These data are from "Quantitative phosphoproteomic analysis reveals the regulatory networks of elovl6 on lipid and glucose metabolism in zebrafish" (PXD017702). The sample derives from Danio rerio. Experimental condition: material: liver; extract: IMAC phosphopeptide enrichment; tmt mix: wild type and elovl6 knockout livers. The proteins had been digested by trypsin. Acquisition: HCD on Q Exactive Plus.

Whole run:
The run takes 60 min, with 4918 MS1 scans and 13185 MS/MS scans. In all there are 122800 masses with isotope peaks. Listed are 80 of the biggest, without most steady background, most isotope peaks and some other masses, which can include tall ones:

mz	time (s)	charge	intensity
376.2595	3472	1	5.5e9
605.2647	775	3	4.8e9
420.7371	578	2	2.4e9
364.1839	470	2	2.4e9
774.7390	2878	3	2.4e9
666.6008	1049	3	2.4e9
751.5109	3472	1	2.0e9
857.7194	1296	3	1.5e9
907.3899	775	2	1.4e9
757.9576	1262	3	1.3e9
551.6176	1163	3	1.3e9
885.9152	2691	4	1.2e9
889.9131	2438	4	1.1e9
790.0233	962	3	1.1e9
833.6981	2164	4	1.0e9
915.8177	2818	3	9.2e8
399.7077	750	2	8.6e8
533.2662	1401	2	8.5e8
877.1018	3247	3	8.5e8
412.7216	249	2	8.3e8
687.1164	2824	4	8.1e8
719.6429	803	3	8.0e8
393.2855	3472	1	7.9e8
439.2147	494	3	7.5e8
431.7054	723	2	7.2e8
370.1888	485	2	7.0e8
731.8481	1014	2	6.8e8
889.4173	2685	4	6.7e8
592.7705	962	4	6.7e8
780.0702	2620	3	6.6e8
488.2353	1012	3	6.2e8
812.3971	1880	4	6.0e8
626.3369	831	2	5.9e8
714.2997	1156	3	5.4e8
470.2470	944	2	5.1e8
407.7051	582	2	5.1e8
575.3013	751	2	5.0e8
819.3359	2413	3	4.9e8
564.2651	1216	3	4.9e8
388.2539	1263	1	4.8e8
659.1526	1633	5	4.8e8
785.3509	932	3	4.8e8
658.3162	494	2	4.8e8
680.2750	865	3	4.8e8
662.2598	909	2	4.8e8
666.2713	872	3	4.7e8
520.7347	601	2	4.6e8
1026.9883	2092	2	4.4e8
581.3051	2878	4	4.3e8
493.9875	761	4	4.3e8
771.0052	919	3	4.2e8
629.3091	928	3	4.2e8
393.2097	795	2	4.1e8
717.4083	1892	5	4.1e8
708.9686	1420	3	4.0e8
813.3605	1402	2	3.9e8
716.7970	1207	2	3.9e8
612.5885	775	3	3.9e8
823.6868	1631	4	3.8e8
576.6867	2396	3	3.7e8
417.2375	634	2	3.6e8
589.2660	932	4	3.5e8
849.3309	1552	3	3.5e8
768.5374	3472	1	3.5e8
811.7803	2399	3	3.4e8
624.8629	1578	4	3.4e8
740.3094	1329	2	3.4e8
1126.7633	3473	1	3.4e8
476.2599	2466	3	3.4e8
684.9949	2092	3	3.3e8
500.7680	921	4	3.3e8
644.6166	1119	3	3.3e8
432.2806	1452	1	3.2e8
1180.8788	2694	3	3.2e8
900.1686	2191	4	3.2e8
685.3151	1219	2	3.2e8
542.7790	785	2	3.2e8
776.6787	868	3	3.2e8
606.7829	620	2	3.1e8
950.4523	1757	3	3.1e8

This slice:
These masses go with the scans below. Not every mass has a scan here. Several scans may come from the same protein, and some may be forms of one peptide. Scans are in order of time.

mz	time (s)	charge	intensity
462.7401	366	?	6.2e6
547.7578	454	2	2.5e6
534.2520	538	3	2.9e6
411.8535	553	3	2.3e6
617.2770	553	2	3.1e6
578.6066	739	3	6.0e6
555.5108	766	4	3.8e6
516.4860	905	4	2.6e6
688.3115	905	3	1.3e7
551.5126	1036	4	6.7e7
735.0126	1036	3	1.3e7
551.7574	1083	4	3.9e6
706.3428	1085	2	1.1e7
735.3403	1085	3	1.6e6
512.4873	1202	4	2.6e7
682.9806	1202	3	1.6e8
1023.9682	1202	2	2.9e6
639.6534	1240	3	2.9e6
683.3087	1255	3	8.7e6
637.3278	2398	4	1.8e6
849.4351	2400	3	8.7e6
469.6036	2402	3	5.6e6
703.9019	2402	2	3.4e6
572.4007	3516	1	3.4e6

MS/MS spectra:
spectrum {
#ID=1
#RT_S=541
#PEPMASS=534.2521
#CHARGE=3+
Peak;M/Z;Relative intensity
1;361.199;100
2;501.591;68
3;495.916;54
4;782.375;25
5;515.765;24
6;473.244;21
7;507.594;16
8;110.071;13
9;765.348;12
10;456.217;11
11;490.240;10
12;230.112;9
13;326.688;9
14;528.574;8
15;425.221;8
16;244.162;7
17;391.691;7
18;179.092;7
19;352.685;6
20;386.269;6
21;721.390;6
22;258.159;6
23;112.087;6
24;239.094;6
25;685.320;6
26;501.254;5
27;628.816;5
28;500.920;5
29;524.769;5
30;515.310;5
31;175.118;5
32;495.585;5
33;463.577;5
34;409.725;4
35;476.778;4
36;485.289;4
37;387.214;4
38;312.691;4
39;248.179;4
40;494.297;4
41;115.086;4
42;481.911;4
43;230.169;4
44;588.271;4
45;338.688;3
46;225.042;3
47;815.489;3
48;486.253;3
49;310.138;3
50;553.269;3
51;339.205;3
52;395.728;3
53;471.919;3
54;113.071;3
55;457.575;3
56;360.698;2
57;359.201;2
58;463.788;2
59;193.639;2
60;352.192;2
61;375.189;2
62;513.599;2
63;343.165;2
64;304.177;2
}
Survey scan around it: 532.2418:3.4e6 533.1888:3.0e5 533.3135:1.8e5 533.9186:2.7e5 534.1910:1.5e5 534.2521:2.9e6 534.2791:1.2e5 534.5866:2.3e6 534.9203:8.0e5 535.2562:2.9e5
Interpretation: [TMT6plex]-REHS[Phospho]PPDSRPN
How sure: firm
Next best: none in contention
Source protein: Uncharacterized protein isoform X1 (LOC100329848, A0AC58IZY6)
Fragment annotation:
230.11: y2
473.24: y4
588.27: y5
685.32: y6
343.17: y6^2
782.38: y7
391.69: y7^2
386.27: b1
193.64: b1^2
515.31: b2
258.16: b2^2
326.69: b3^2
456.22: y4-NH3
765.35: y7-NH3
721.39: b4-H3PO4
361.20: b4-H3PO4^2
409.73: b5-H3PO4^2
515.77: b7-H3PO4^2
501.59: prec-H3PO4^3
528.57: prec-NH3^3
310.14: int(PPD)
553.27: int(PPDSR)
110.07: H immonium
112.09: R-NH3 immonium
230.17: cleaved tag

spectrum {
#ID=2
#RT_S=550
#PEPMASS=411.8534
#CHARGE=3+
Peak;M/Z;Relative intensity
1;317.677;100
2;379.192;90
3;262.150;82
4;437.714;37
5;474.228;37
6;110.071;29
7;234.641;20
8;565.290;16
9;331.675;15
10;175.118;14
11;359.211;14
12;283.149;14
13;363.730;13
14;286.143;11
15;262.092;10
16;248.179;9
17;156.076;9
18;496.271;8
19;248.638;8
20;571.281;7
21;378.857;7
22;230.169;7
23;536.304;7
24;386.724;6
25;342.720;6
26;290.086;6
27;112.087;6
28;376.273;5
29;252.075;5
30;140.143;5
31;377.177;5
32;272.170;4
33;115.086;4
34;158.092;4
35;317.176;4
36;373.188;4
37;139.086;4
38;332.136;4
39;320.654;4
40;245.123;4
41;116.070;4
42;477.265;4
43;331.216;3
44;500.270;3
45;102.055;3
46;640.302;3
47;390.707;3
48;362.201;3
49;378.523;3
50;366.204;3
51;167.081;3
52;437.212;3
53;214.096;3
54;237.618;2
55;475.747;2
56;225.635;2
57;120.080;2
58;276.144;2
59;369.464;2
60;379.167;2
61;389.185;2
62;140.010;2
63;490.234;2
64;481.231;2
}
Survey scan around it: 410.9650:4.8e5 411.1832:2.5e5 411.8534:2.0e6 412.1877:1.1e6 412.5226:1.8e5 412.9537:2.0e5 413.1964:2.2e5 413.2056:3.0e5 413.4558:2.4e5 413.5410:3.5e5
Interpretation: [TMT6plex]-EHS[Phospho]PPDSR
How sure: firm
Next best: none in contention
Source protein: Uncharacterized protein isoform X1 (LOC100329848, A0AC58IZY6)
Fragment annotation:
175.12: y1
262.15: y2
377.18: y3
474.23: y4
237.62: y4^2
571.28: y5
286.14: y5^2
359.21: b1
496.27: b2
248.64: b2^2
332.14: b3^2
158.09: y1-NH3
245.12: y2-NH3
640.30: y6-H3PO4
320.65: y6-H3PO4^2
389.19: y7-H3PO4^2
565.29: b3-H3PO4
283.15: b3-H3PO4^2
331.68: b4-H3PO4^2
437.71: b6-H3PO4^2
481.23: b7-H3PO4^2
331.22: a1
379.19: prec-H3PO4^3
102.06: E immonium
110.07: H immonium
112.09: R-NH3 immonium
230.17: cleaved tag

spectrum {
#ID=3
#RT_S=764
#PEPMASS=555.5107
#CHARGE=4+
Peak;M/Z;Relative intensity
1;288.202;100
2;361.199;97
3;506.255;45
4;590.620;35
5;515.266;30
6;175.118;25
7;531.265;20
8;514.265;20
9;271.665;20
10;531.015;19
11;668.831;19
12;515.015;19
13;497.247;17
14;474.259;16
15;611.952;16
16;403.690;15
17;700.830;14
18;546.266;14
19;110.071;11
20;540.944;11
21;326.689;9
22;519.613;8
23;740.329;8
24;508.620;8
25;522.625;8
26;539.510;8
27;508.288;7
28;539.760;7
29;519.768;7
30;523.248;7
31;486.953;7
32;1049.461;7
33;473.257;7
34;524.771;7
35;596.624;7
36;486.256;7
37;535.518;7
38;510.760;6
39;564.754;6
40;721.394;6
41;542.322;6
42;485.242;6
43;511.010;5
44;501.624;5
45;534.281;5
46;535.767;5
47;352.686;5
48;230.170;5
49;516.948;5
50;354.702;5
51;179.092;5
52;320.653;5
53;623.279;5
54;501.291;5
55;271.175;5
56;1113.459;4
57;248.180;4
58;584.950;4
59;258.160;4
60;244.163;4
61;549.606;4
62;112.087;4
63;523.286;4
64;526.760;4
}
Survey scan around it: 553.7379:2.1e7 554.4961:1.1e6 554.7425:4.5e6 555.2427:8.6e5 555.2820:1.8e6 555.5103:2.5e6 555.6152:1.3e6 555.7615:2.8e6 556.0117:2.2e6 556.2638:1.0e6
Relative to scan 1, this peptide measures about 618.28 Da heavier. The peaks in common include scan 1's b2^2 and b3^2. Shifted by that mass, divided by the ion's charge: scan 1's y7^2 to 700.83 (y12^2 here).
Interpretation: [TMT6plex]-REHS[Phospho]PPDSRPNM[Oxidation]SDLR
How sure: good
Next best: none in contention
Source protein: Uncharacterized protein isoform X1 (LOC100329848, A0AC58IZY6)
Fragment annotation:
175.12: y1
288.20: y2
546.27: y9^2
700.83: y12^2
258.16: b2^2
326.69: b3^2
564.75: b7^2
271.18: y2-NH3
514.27: y9-CH4SO^2
668.83: y12-CH4SO^2
721.39: b4-H3PO4
361.20: b4-H3PO4^2
531.02: prec-H3PO4^4
539.51: prec-CH4SO^4
110.07: H immonium
112.09: R-NH3 immonium
230.17: cleaved tag
531.27: prec-H3PO4^4 M+1
539.76: prec-CH4SO^4 M+1

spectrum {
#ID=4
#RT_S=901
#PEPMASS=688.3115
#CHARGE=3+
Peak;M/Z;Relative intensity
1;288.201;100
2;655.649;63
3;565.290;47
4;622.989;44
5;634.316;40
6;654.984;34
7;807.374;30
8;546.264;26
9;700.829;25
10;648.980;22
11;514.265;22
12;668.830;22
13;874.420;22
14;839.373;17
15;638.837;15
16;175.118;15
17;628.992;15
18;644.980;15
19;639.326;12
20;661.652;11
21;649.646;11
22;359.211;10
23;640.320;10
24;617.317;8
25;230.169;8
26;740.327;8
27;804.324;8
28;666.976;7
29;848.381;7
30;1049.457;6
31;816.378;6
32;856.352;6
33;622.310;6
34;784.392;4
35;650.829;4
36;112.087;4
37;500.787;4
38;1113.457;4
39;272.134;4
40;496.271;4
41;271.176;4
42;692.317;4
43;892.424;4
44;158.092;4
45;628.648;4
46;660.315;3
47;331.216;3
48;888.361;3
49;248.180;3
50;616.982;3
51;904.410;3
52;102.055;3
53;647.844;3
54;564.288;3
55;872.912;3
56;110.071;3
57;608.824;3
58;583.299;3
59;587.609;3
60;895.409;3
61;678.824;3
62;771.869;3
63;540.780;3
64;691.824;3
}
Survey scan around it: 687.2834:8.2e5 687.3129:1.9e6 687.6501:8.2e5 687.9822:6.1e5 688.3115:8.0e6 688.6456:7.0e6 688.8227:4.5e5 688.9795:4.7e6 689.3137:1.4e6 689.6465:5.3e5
Against scan 3, this peptide measures about 156.10 Da lighter. Recurring here: that scan's y1, y2, y9^2 and y12^2.
Interpretation: [TMT6plex]-EHS[Phospho]PPDSRPNM[Oxidation]SDLR
How sure: good
Next best: [TMT6plex]-EHSPPDS[Phospho]RPNM[Oxidation]SDLR [speculative]
Source protein: Uncharacterized protein isoform X1 (LOC100329848, A0AC58IZY6)
Fragment annotation, taking the likeliest candidate:
175.12: y1
288.20: y2
848.38: y7
546.26: y9^2
700.83: y12^2
359.21: b1
496.27: b2
888.36: b13^2
158.09: y1-NH3
271.18: y2-NH3
784.39: y7-CH4SO
514.27: y9-CH4SO^2
668.83: y12-CH4SO^2
691.82: y12-H2O^2
692.32: y12-NH3^2
565.29: b3-H3PO4
874.42: b6-H3PO4
331.22: a1
655.65: prec-H3PO4^3
666.98: prec-CH4SO^3
102.06: E immonium
110.07: H immonium
112.09: R-NH3 immonium
230.17: cleaved tag

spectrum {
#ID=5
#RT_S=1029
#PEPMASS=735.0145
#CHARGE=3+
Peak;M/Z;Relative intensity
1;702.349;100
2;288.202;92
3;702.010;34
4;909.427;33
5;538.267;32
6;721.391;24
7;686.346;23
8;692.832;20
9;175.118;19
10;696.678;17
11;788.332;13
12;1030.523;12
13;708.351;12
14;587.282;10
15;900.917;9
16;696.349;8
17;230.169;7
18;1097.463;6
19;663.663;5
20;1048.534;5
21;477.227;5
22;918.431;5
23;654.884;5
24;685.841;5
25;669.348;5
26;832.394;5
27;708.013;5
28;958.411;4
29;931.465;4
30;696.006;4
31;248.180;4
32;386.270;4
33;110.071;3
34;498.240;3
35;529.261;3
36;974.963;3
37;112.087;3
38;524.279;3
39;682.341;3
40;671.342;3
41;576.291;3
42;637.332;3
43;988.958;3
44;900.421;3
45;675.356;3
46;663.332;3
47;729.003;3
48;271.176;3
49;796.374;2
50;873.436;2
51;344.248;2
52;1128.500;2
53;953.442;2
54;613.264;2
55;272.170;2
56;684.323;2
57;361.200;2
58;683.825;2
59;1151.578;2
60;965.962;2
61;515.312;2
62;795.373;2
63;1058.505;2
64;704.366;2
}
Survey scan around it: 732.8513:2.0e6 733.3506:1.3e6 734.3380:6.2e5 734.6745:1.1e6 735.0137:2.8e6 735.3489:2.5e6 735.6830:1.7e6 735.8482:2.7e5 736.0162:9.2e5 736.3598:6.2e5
Compared with scan 3, this peptide measures about 15.99 Da lighter. Shared peaks include scan 3's y1 and y2. Moved by the same mass, divided by the ion's charge: that scan's y9^2 to 538.27, y12^2 to 692.83.
Interpretation: [TMT6plex]-REHS[Phospho]PPDSRPNMSDLR
How sure: firm
Next best: none in contention
Source protein: Uncharacterized protein isoform X1 (LOC100329848, A0AC58IZY6)
Fragment annotation:
175.12: y1
288.20: y2
832.39: y7
538.27: y9^2
692.83: y12^2
386.27: b1
515.31: b2
1128.50: b7
958.41: b14^2
271.18: y2-NH3
1058.51: y9-NH3
529.26: y9-H2O^2
683.83: y12-H2O^2
684.32: y12-NH3^2
721.39: b4-H3PO4
361.20: b4-H3PO4^2
498.24: b6-H2O^2
1030.52: b7-H3PO4
637.33: b9-H3PO4^2
909.43: b14-H3PO4^2
965.96: b15-H3PO4^2
702.35: prec-H3PO4^3
729.00: prec-H2O^3
110.07: H immonium
112.09: R-NH3 immonium
230.17: cleaved tag

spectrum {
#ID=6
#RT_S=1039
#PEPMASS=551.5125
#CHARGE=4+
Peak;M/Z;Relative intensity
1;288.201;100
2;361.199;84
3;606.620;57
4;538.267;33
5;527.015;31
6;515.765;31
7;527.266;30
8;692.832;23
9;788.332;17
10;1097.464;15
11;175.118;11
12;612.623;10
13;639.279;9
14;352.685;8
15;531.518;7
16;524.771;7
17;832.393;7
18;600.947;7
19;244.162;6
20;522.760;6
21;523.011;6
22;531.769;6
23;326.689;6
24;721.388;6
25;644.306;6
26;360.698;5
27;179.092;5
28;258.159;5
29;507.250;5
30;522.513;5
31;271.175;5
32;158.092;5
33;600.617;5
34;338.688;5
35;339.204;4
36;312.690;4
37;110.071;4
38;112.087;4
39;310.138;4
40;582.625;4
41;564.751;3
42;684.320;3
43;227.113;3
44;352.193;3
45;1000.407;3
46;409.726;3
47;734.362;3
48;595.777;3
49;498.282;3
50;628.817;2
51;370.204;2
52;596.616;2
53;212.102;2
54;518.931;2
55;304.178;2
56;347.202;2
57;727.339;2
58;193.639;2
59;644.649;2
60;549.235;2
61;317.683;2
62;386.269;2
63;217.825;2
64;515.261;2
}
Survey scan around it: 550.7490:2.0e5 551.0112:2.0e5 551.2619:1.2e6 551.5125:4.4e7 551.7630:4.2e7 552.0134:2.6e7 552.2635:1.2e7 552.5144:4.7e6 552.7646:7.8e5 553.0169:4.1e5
The same neutral mass as scan 5, in a different charge state and at about the same time. Shared peaks include scan 5's b1, y1, y2, y7, y9^2 and y12^2.
Interpretation: [TMT6plex]-REHS[Phospho]PPDSRPNMSDLR
How sure: firm
Next best: none in contention
Source protein: Uncharacterized protein isoform X1 (LOC100329848, A0AC58IZY6)
Fragment annotation:
175.12: y1
288.20: y2
832.39: y7
538.27: y9^2
595.78: y10^2
644.31: y11^2
692.83: y12^2
386.27: b1
193.64: b1^2
258.16: b2^2
326.69: b3^2
564.75: b7^2
639.28: b14^3
158.09: y1-NH3
271.18: y2-NH3
684.32: y12-NH3^2
727.34: y13-H3PO4^2
498.28: b2-NH3
317.68: b3-H2O^2
721.39: b4-H3PO4
361.20: b4-H3PO4^2
409.73: b5-H3PO4^2
515.77: b7-H3PO4^2
527.02: prec-H3PO4^4
212.10: int(PN)
310.14: int(PPD)
110.07: H immonium
112.09: R-NH3 immonium
527.27: prec-H3PO4^4 M+1

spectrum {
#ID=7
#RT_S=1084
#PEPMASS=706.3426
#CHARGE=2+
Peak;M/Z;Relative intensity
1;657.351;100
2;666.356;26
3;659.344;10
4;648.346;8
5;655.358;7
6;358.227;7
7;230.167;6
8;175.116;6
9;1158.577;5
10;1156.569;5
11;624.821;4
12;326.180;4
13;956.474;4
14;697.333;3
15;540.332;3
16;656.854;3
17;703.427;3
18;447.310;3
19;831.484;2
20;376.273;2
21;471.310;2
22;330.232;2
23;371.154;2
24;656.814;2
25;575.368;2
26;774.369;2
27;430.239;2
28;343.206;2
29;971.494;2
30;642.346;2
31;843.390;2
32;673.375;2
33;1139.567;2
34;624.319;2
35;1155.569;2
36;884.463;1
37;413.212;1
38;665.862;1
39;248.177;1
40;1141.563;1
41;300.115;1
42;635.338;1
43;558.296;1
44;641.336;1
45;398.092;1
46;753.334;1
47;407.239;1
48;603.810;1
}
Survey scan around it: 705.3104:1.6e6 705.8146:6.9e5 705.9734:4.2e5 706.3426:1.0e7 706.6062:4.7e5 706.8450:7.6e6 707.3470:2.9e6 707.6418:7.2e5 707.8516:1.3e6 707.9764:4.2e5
Interpretation: [TMT6plex]-QLS[Phospho]DTQSPAR
How sure: firm
Next best: none in contention
Source protein: Septin 9a isoform 2 (septin9a, A0AB13ABE0)
Fragment annotation:
175.12: y1
343.21: y3
430.24: y4
558.30: y5
659.34: y6
774.37: y7
358.23: b1
471.31: b2
753.33: b4
326.18: y3-NH3
413.21: y4-NH3
641.34: y6-H2O
843.39: y8-H3PO4
956.47: y9-H3PO4
540.33: b3-H3PO4
655.36: b4-H3PO4
884.46: b6-H3PO4
971.49: b7-H3PO4
330.23: a1
657.35: prec-H3PO4^2
697.33: prec-H2O^2
230.17: cleaved tag

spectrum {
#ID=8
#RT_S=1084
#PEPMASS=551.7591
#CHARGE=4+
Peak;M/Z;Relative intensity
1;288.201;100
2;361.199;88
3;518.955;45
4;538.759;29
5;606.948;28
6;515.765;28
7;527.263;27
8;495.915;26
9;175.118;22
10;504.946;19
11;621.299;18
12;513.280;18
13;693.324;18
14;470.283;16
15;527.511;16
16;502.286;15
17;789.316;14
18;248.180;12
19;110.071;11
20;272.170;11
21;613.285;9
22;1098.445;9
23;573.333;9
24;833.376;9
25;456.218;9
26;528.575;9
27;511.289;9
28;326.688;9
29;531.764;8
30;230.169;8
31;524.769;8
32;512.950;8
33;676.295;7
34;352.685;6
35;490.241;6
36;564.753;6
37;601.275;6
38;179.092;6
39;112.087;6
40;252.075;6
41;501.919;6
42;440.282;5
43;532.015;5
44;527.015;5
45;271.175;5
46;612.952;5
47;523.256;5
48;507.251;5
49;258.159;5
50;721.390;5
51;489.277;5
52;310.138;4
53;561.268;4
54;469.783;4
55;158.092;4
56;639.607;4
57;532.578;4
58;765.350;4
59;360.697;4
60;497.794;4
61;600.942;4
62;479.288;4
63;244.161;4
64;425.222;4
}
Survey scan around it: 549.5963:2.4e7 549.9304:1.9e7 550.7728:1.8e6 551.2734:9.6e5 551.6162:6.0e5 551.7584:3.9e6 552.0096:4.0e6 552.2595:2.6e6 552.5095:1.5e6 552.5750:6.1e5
Relative to scan 5, the neutral mass is about 0.99 Da heavier. Shared peaks include scan 5's y1 and y2. Shifted by that mass, divided by the ion's charge: that scan's y7 to 833.38, y9^2 to 538.76, y12^2 to 693.32.
Interpretation: [TMT6plex]-REHS[Phospho]PPDSRPN[Deamidated]MSDLR
How sure: good
Next best: none in contention
Source protein: Uncharacterized protein isoform X1 (LOC100329848, A0AC58IZY6)
Fragment annotation:
175.12: y1
288.20: y2
621.30: y5
833.38: y7
538.76: y9^2
693.32: y12^2
258.16: b2^2
326.69: b3^2
564.75: b7^2
528.58: b11^3
639.61: b14^3
158.09: y1-NH3
271.18: y2-NH3
721.39: b4-H3PO4
361.20: b4-H3PO4^2
515.77: b7-H3PO4^2
527.26: prec-H3PO4^4
310.14: int(PPD)
456.22: int(PDSR)
110.07: H immonium
112.09: R-NH3 immonium
230.17: cleaved tag
527.51: prec-H3PO4^4 M+1

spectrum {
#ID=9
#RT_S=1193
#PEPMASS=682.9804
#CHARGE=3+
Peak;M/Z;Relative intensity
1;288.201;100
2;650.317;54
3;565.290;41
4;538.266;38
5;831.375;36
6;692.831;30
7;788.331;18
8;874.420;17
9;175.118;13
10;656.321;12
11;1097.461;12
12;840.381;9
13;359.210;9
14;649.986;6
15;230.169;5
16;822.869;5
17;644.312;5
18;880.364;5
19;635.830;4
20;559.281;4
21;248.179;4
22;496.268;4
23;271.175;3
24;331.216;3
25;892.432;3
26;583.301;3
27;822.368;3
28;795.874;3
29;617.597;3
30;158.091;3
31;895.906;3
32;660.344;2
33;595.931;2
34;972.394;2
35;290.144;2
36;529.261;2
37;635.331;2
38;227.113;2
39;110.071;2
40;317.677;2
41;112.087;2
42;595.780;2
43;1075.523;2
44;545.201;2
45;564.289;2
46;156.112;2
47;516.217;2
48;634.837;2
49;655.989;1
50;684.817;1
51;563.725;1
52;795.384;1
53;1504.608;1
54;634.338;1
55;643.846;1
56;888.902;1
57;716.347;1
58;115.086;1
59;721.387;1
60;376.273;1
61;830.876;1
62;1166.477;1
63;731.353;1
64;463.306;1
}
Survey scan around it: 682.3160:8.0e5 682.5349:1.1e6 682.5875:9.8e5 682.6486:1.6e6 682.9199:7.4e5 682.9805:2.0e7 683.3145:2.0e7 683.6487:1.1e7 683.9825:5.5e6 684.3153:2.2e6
Against scan 4, the neutral mass is about 15.99 Da lighter. The peaks in common include scan 4's b1, b2, y1 and y2. Shifted by that mass, divided by the ion's charge: scan 4's b13^2 to 880.36, y9^2 to 538.27, y12^2 to 692.83.
Interpretation: [TMT6plex]-EHS[Phospho]PPDSRPNMSDLR
How sure: firm
Next best: none in contention
Source protein: Uncharacterized protein isoform X1 (LOC100329848, A0AC58IZY6)
Fragment annotation:
175.12: y1
288.20: y2
1075.52: y9
538.27: y9^2
595.78: y10^2
692.83: y12^2
359.21: b1
496.27: b2
972.39: b6
880.36: b13^2
158.09: y1-NH3
271.18: y2-NH3
529.26: y9-H2O^2
795.87: y14-H3PO4^2
565.29: b3-H3PO4
874.42: b6-H3PO4
559.28: b8-H3PO4^2
831.38: b13-H3PO4^2
331.22: a1
650.32: prec-H3PO4^3
545.20: int(PNMSD)
110.07: H immonium
112.09: R-NH3 immonium
230.17: cleaved tag

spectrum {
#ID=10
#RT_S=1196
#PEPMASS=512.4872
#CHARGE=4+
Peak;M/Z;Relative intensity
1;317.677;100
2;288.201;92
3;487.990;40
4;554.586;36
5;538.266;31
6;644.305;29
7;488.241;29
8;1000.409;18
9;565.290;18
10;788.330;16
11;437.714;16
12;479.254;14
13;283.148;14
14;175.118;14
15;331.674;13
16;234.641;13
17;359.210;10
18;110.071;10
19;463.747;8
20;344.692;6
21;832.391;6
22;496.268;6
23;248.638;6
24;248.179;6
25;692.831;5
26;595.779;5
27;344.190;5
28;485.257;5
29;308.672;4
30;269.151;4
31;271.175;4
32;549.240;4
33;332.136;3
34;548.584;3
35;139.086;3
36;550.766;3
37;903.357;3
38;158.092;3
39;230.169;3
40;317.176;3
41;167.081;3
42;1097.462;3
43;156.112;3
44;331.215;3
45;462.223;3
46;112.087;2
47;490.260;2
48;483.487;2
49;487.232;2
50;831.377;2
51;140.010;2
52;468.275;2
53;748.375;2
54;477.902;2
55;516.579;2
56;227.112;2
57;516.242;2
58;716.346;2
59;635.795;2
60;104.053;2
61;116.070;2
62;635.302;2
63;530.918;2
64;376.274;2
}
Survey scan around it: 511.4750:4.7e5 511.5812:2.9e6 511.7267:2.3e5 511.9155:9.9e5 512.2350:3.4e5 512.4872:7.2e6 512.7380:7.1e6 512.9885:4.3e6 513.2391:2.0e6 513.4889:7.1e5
The same neutral mass as scan 9, at another charge and at about the same time. Shared peaks include that scan's b1, b2, y1, y2, y9^2, y10^2 and y12^2.
Interpretation: [TMT6plex]-EHS[Phospho]PPDSRPNMSDLR
How sure: firm
Next best: none in contention
Source protein: Uncharacterized protein isoform X1 (LOC100329848, A0AC58IZY6)
Fragment annotation:
175.12: y1
288.20: y2
490.26: y4
832.39: y7
538.27: y9^2
595.78: y10^2
644.31: y11^2
692.83: y12^2
462.22: y12^3
359.21: b1
496.27: b2
248.64: b2^2
332.14: b3^2
158.09: y1-NH3
271.18: y2-NH3
635.30: y11-H2O^2
635.80: y11-NH3^2
565.29: b3-H3PO4
283.15: b3-H3PO4^2
331.67: b4-H3PO4^2
437.71: b6-H3PO4^2
831.38: b13-H3PO4^2
331.22: a1
468.28: a2
487.99: prec-H3PO4^4
104.05: M immonium
110.07: H immonium
112.09: R-NH3 immonium
230.17: cleaved tag
488.24: prec-H3PO4^4 M+1

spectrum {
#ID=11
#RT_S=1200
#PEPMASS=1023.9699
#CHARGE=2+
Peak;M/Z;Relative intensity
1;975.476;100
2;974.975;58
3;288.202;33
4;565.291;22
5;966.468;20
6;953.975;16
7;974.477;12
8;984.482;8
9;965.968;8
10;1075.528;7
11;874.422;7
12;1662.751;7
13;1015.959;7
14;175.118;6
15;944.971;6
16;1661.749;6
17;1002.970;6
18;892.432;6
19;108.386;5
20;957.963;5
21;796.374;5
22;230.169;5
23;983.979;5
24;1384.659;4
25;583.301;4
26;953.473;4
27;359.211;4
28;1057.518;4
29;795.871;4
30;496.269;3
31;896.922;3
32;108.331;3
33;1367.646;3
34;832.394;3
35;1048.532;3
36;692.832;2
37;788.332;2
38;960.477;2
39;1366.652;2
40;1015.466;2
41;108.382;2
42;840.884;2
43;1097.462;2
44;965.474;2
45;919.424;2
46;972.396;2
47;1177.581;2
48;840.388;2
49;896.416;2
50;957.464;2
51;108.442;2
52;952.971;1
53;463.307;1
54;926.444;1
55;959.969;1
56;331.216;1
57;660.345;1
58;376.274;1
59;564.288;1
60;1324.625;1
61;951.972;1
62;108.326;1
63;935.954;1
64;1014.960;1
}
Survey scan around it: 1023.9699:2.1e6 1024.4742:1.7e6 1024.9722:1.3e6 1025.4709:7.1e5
The same neutral mass as scan 10, at another charge and at about the same time. The peaks in common include scan 10's b1, b2, y1, y2, y7 and y12^2.
Interpretation: [TMT6plex]-EHS[Phospho]PPDSRPNMSDLR
How sure: firm
Next best: none in contention
Source protein: Uncharacterized protein isoform X1 (LOC100329848, A0AC58IZY6)
Fragment annotation:
175.12: y1
288.20: y2
832.39: y7
1075.53: y9
1384.66: y12
692.83: y12^2
359.21: b1
496.27: b2
972.40: b6
1057.52: y9-H2O
1366.65: y12-H2O
795.87: y14-H3PO4^2
565.29: b3-H3PO4
874.42: b6-H3PO4
1661.75: b13-H3PO4
331.22: a1
974.98: prec-H3PO4^2
1014.96: prec-H2O^2
230.17: cleaved tag
796.37: y14-H3PO4^2 M+1
975.48: prec-H3PO4^2 M+1
1015.47: prec-H2O^2 M+1
1367.65: y12-H2O M+1
1662.75: b13-H3PO4 M+1

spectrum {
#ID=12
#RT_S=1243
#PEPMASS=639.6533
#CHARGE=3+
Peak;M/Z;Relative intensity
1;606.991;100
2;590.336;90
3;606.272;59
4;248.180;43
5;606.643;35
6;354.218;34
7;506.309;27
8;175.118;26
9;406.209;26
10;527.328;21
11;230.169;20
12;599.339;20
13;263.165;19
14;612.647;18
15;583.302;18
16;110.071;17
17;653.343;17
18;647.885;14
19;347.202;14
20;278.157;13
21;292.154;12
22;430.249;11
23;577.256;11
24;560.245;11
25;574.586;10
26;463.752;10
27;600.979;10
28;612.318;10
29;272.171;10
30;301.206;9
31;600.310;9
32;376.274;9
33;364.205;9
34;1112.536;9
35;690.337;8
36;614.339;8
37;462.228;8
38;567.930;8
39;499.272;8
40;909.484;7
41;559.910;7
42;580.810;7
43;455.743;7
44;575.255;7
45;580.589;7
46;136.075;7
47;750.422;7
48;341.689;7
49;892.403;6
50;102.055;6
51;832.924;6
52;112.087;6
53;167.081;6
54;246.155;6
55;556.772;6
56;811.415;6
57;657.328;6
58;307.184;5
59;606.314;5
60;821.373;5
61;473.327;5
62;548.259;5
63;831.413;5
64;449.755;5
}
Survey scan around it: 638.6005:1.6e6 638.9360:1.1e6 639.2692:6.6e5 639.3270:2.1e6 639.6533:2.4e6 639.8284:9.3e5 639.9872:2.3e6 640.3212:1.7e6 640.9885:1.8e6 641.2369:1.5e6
Interpretation: [TMT6plex]-ESHVEVSDIS[Phospho]PRPR
How sure: firm
Next best: none in contention
Source protein: Semaphorin-4B isoform X1 (sema4bb, A0AC58G4M4)
Fragment annotation:
175.12: y1
272.17: y2
263.17: y4^2
583.30: b3
292.15: b3^2
341.69: b4^2
811.42: b5
406.21: b5^2
455.74: b6^2
1112.54: b8
556.77: b8^2
354.22: y6-H3PO4^2
909.48: y8-H3PO4
606.99: prec-H3PO4^3
102.06: E immonium
110.07: H immonium
112.09: R-NH3 immonium
230.17: cleaved tag

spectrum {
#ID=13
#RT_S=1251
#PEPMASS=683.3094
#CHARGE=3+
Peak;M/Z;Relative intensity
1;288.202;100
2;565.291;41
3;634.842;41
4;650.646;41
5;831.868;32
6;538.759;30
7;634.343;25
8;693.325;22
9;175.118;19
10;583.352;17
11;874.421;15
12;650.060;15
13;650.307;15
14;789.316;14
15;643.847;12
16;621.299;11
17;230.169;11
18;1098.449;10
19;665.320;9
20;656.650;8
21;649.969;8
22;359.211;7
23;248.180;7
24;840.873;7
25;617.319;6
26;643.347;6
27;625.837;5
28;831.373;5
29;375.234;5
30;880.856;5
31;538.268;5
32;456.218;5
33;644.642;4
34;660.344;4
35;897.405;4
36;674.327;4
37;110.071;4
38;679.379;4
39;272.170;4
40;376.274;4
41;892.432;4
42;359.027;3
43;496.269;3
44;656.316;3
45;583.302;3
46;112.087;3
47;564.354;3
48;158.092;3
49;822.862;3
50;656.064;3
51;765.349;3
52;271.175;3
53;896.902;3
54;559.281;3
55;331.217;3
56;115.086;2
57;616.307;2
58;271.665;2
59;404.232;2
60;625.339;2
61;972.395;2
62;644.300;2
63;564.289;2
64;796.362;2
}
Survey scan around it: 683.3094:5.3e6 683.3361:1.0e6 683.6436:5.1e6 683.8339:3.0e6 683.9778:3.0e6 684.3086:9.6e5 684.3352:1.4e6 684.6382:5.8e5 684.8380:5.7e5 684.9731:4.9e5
Relative to scan 11, this peptide measures about 0.98 Da heavier. Recurring here: that scan's b1, b2, b6, y1 and y2. Moved by the same mass, divided by the ion's charge: scan 11's y12^2 to 693.33.
Interpretation: [TMT6plex]-EHS[Phospho]PPDSRPN[Deamidated]MSDLR
How sure: good
Next best: none in contention
Source protein: Uncharacterized protein isoform X1 (LOC100329848, A0AC58IZY6)
Fragment annotation:
175.12: y1
288.20: y2
621.30: y5
538.76: y9^2
693.33: y12^2
359.21: b1
496.27: b2
972.40: b6
880.86: b13^2
158.09: y1-NH3
271.18: y2-NH3
796.36: y14-H3PO4^2
565.29: b3-H3PO4
874.42: b6-H3PO4
559.28: b8-H3PO4^2
665.32: b10-H3PO4^2
831.87: b13-H3PO4^2
331.22: a1
650.65: prec-H3PO4^3
456.22: int(PDSR)
110.07: H immonium
112.09: R-NH3 immonium
230.17: cleaved tag

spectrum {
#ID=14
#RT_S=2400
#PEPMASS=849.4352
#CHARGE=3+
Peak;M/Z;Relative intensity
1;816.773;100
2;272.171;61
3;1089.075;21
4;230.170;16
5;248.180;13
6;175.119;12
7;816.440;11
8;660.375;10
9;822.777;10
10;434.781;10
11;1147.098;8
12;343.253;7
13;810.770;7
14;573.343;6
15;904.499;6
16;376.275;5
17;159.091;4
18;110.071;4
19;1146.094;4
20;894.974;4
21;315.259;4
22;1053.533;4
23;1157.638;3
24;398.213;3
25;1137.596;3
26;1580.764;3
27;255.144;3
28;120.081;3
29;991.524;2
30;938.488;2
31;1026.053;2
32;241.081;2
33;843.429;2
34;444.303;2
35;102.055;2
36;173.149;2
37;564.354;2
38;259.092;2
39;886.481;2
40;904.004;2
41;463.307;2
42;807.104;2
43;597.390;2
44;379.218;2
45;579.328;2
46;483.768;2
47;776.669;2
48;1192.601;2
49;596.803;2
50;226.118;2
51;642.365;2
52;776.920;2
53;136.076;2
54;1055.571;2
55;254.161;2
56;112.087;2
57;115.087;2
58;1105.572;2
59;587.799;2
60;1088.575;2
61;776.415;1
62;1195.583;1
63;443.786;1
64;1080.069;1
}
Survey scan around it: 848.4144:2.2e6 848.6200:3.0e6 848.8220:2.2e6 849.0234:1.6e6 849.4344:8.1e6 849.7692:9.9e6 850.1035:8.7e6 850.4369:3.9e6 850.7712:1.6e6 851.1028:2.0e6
Interpretation: [TMT6plex]-LTESPFSNSVSSDLK[TMT6plex]GS[Phospho]PR
How sure: firm
Next best: none in contention
Source protein: Nuclear pore membrane glycoprotein 210 (nup210, F1QC46)
Fragment annotation:
175.12: y1
272.17: y2
483.77: y6^2
343.25: b1
444.30: b2
573.34: b3
660.38: b4
904.50: b6
991.52: b7
1105.57: b8
1192.60: b9
1580.76: b13
1026.05: b15^2
254.16: y2-H2O
255.14: y2-NH3
398.21: y4-H3PO4
434.78: y6-H3PO4^2
1157.64: y9-H3PO4
579.33: y9-H3PO4^2
894.97: y15-H3PO4^2
938.49: y16-H3PO4^2
1053.53: y18-H3PO4^2
642.37: b4-H2O
886.48: b6-H2O
1089.08: b17-H3PO4^2
1137.60: b18-H3PO4^2
315.26: a1
816.77: prec-H3PO4^3
843.43: prec-H2O^3
102.06: E immonium
112.09: R-NH3 immonium
120.08: F immonium
230.17: cleaved tag

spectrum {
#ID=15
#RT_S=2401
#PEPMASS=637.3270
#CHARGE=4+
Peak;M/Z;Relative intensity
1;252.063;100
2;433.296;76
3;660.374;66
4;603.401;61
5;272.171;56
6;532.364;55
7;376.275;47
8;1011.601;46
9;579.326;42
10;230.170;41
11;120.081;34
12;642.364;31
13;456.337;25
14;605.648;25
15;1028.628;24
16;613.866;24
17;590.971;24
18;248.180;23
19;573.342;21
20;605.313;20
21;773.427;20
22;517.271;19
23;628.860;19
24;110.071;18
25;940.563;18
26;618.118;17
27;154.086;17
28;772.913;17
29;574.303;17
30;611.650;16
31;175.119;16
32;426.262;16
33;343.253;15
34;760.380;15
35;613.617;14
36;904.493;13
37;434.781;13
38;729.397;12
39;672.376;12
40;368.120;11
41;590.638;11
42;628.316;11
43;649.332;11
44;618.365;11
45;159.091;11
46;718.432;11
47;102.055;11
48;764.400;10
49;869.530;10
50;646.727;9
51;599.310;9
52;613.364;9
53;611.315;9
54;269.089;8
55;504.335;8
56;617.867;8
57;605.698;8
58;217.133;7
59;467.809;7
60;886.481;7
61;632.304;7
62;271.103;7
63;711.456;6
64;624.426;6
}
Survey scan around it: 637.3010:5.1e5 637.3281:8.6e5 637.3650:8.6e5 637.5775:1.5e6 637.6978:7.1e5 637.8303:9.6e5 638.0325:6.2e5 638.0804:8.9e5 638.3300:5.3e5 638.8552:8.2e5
The same neutral mass as scan 14, in a different charge state and at about the same time. Recurring here: that scan's b1, b3, b4, b6, y1 and y2.
Interpretation: [TMT6plex]-LTESPFSNSVSSDLK[TMT6plex]GS[Phospho]PR
How sure: good
Next best: none in contention
Source protein: Nuclear pore membrane glycoprotein 210 (nup210, F1QC46)
Fragment annotation:
175.12: y1
272.17: y2
628.32: y9^2
343.25: b1
573.34: b3
660.37: b4
904.49: b6
434.78: y6-H3PO4^2
579.33: y9-H3PO4^2
628.86: y10-H3PO4^2
672.38: y11-H3PO4^2
729.40: y12-H3PO4^2
772.91: y13-H3PO4^2
642.36: b4-H2O
886.48: b6-H2O
632.30: int(PFSNSV)
102.06: E immonium
120.08: F immonium
230.17: cleaved tag

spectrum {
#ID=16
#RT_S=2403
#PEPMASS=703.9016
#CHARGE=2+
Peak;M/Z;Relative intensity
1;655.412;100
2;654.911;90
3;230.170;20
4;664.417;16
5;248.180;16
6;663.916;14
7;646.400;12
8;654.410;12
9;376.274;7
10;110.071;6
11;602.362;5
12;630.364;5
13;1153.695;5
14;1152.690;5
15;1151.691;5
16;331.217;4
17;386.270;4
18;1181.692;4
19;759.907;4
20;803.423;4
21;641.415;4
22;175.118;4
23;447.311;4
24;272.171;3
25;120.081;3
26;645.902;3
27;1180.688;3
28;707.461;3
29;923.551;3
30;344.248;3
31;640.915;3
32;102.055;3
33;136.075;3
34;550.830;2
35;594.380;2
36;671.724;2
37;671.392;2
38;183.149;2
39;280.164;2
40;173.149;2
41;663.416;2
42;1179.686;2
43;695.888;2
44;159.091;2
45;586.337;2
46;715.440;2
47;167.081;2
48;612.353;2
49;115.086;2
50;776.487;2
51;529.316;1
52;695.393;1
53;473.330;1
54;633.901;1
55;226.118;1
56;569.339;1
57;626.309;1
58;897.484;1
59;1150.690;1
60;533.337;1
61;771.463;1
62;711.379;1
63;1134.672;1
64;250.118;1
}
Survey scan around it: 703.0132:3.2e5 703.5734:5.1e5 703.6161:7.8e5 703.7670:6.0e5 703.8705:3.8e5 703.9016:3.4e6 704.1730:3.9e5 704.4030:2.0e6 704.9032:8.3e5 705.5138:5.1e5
Interpretation: [TMT6plex]-RFS[Phospho]LFAK[TMT6plex]
How sure: firm
Next best: none in contention
Source protein: Spectrin beta chain, erythrocytic isoform X2 (sptb, A0AC58HNL4)
Fragment annotation:
376.27: y1
447.31: y2
594.38: y3
707.46: y4
386.27: b1
533.34: b2
776.49: y5-H3PO4
923.55: y6-H3PO4
602.36: b3-H3PO4
715.44: b4-H3PO4
654.91: prec-H3PO4^2
695.39: prec-NH3^2
120.08: F immonium
230.17: cleaved tag
655.41: prec-H3PO4^2 M+1
695.89: prec-NH3^2 M+1

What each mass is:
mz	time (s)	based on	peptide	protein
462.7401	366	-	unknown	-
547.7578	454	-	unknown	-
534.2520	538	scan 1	[TMT6plex]-REHS[Phospho]PPDSRPN	Uncharacterized protein isoform X1 (A0AC58IZY6)
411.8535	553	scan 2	[TMT6plex]-EHS[Phospho]PPDSR	Uncharacterized protein isoform X1 (A0AC58IZY6)
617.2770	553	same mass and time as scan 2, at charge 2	[TMT6plex]-EHS[Phospho]PPDSR	Uncharacterized protein isoform X1 (A0AC58IZY6)
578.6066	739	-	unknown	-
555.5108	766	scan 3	[TMT6plex]-REHS[Phospho]PPDSRPNM[Oxidation]SDLR	Uncharacterized protein isoform X1 (A0AC58IZY6)
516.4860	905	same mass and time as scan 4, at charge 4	[TMT6plex]-EHS[Phospho]PPDSRPNM[Oxidation]SDLR (site uncertain)	Uncharacterized protein isoform X1 (A0AC58IZY6)
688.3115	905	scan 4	[TMT6plex]-EHS[Phospho]PPDSRPNM[Oxidation]SDLR (site uncertain)	Uncharacterized protein isoform X1 (A0AC58IZY6)
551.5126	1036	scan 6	[TMT6plex]-REHS[Phospho]PPDSRPNMSDLR	Uncharacterized protein isoform X1 (A0AC58IZY6)
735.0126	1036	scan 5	[TMT6plex]-REHS[Phospho]PPDSRPNMSDLR	Uncharacterized protein isoform X1 (A0AC58IZY6)
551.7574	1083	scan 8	[TMT6plex]-REHS[Phospho]PPDSRPN[Deamidated]MSDLR	Uncharacterized protein isoform X1 (A0AC58IZY6)
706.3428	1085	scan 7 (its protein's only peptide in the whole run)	[TMT6plex]-QLS[Phospho]DTQSPAR	septin9a (rests on one peptide)
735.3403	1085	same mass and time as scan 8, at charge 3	[TMT6plex]-REHS[Phospho]PPDSRPN[Deamidated]MSDLR	Uncharacterized protein isoform X1 (A0AC58IZY6)
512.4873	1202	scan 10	[TMT6plex]-EHS[Phospho]PPDSRPNMSDLR	Uncharacterized protein isoform X1 (A0AC58IZY6)
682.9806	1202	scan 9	[TMT6plex]-EHS[Phospho]PPDSRPNMSDLR	Uncharacterized protein isoform X1 (A0AC58IZY6)
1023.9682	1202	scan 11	[TMT6plex]-EHS[Phospho]PPDSRPNMSDLR	Uncharacterized protein isoform X1 (A0AC58IZY6)
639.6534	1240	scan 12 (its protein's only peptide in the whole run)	[TMT6plex]-ESHVEVSDIS[Phospho]PRPR	sema4bb (rests on one peptide)
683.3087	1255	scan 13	[TMT6plex]-EHS[Phospho]PPDSRPN[Deamidated]MSDLR	Uncharacterized protein isoform X1 (A0AC58IZY6)
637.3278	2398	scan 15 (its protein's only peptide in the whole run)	[TMT6plex]-LTESPFSNSVSSDLK[TMT6plex]GS[Phospho]PR	nup210 (rests on one peptide)
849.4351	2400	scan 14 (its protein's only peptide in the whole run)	[TMT6plex]-LTESPFSNSVSSDLK[TMT6plex]GS[Phospho]PR	nup210 (rests on one peptide)
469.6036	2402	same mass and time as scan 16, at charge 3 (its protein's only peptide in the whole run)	[TMT6plex]-RFS[Phospho]LFAK[TMT6plex]	sptb (rests on one peptide)
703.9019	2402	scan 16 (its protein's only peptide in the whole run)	[TMT6plex]-RFS[Phospho]LFAK[TMT6plex]	sptb (rests on one peptide)
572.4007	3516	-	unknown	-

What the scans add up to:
- Scans 1, 2, 3, 4, 5, 6, 8, 9, 10, 11 and 13: 4 peptides of Uncharacterized protein isoform X1 (LOC100329848, A0AC58IZY6). These scans cover residues 141-156 of its 1719 residues.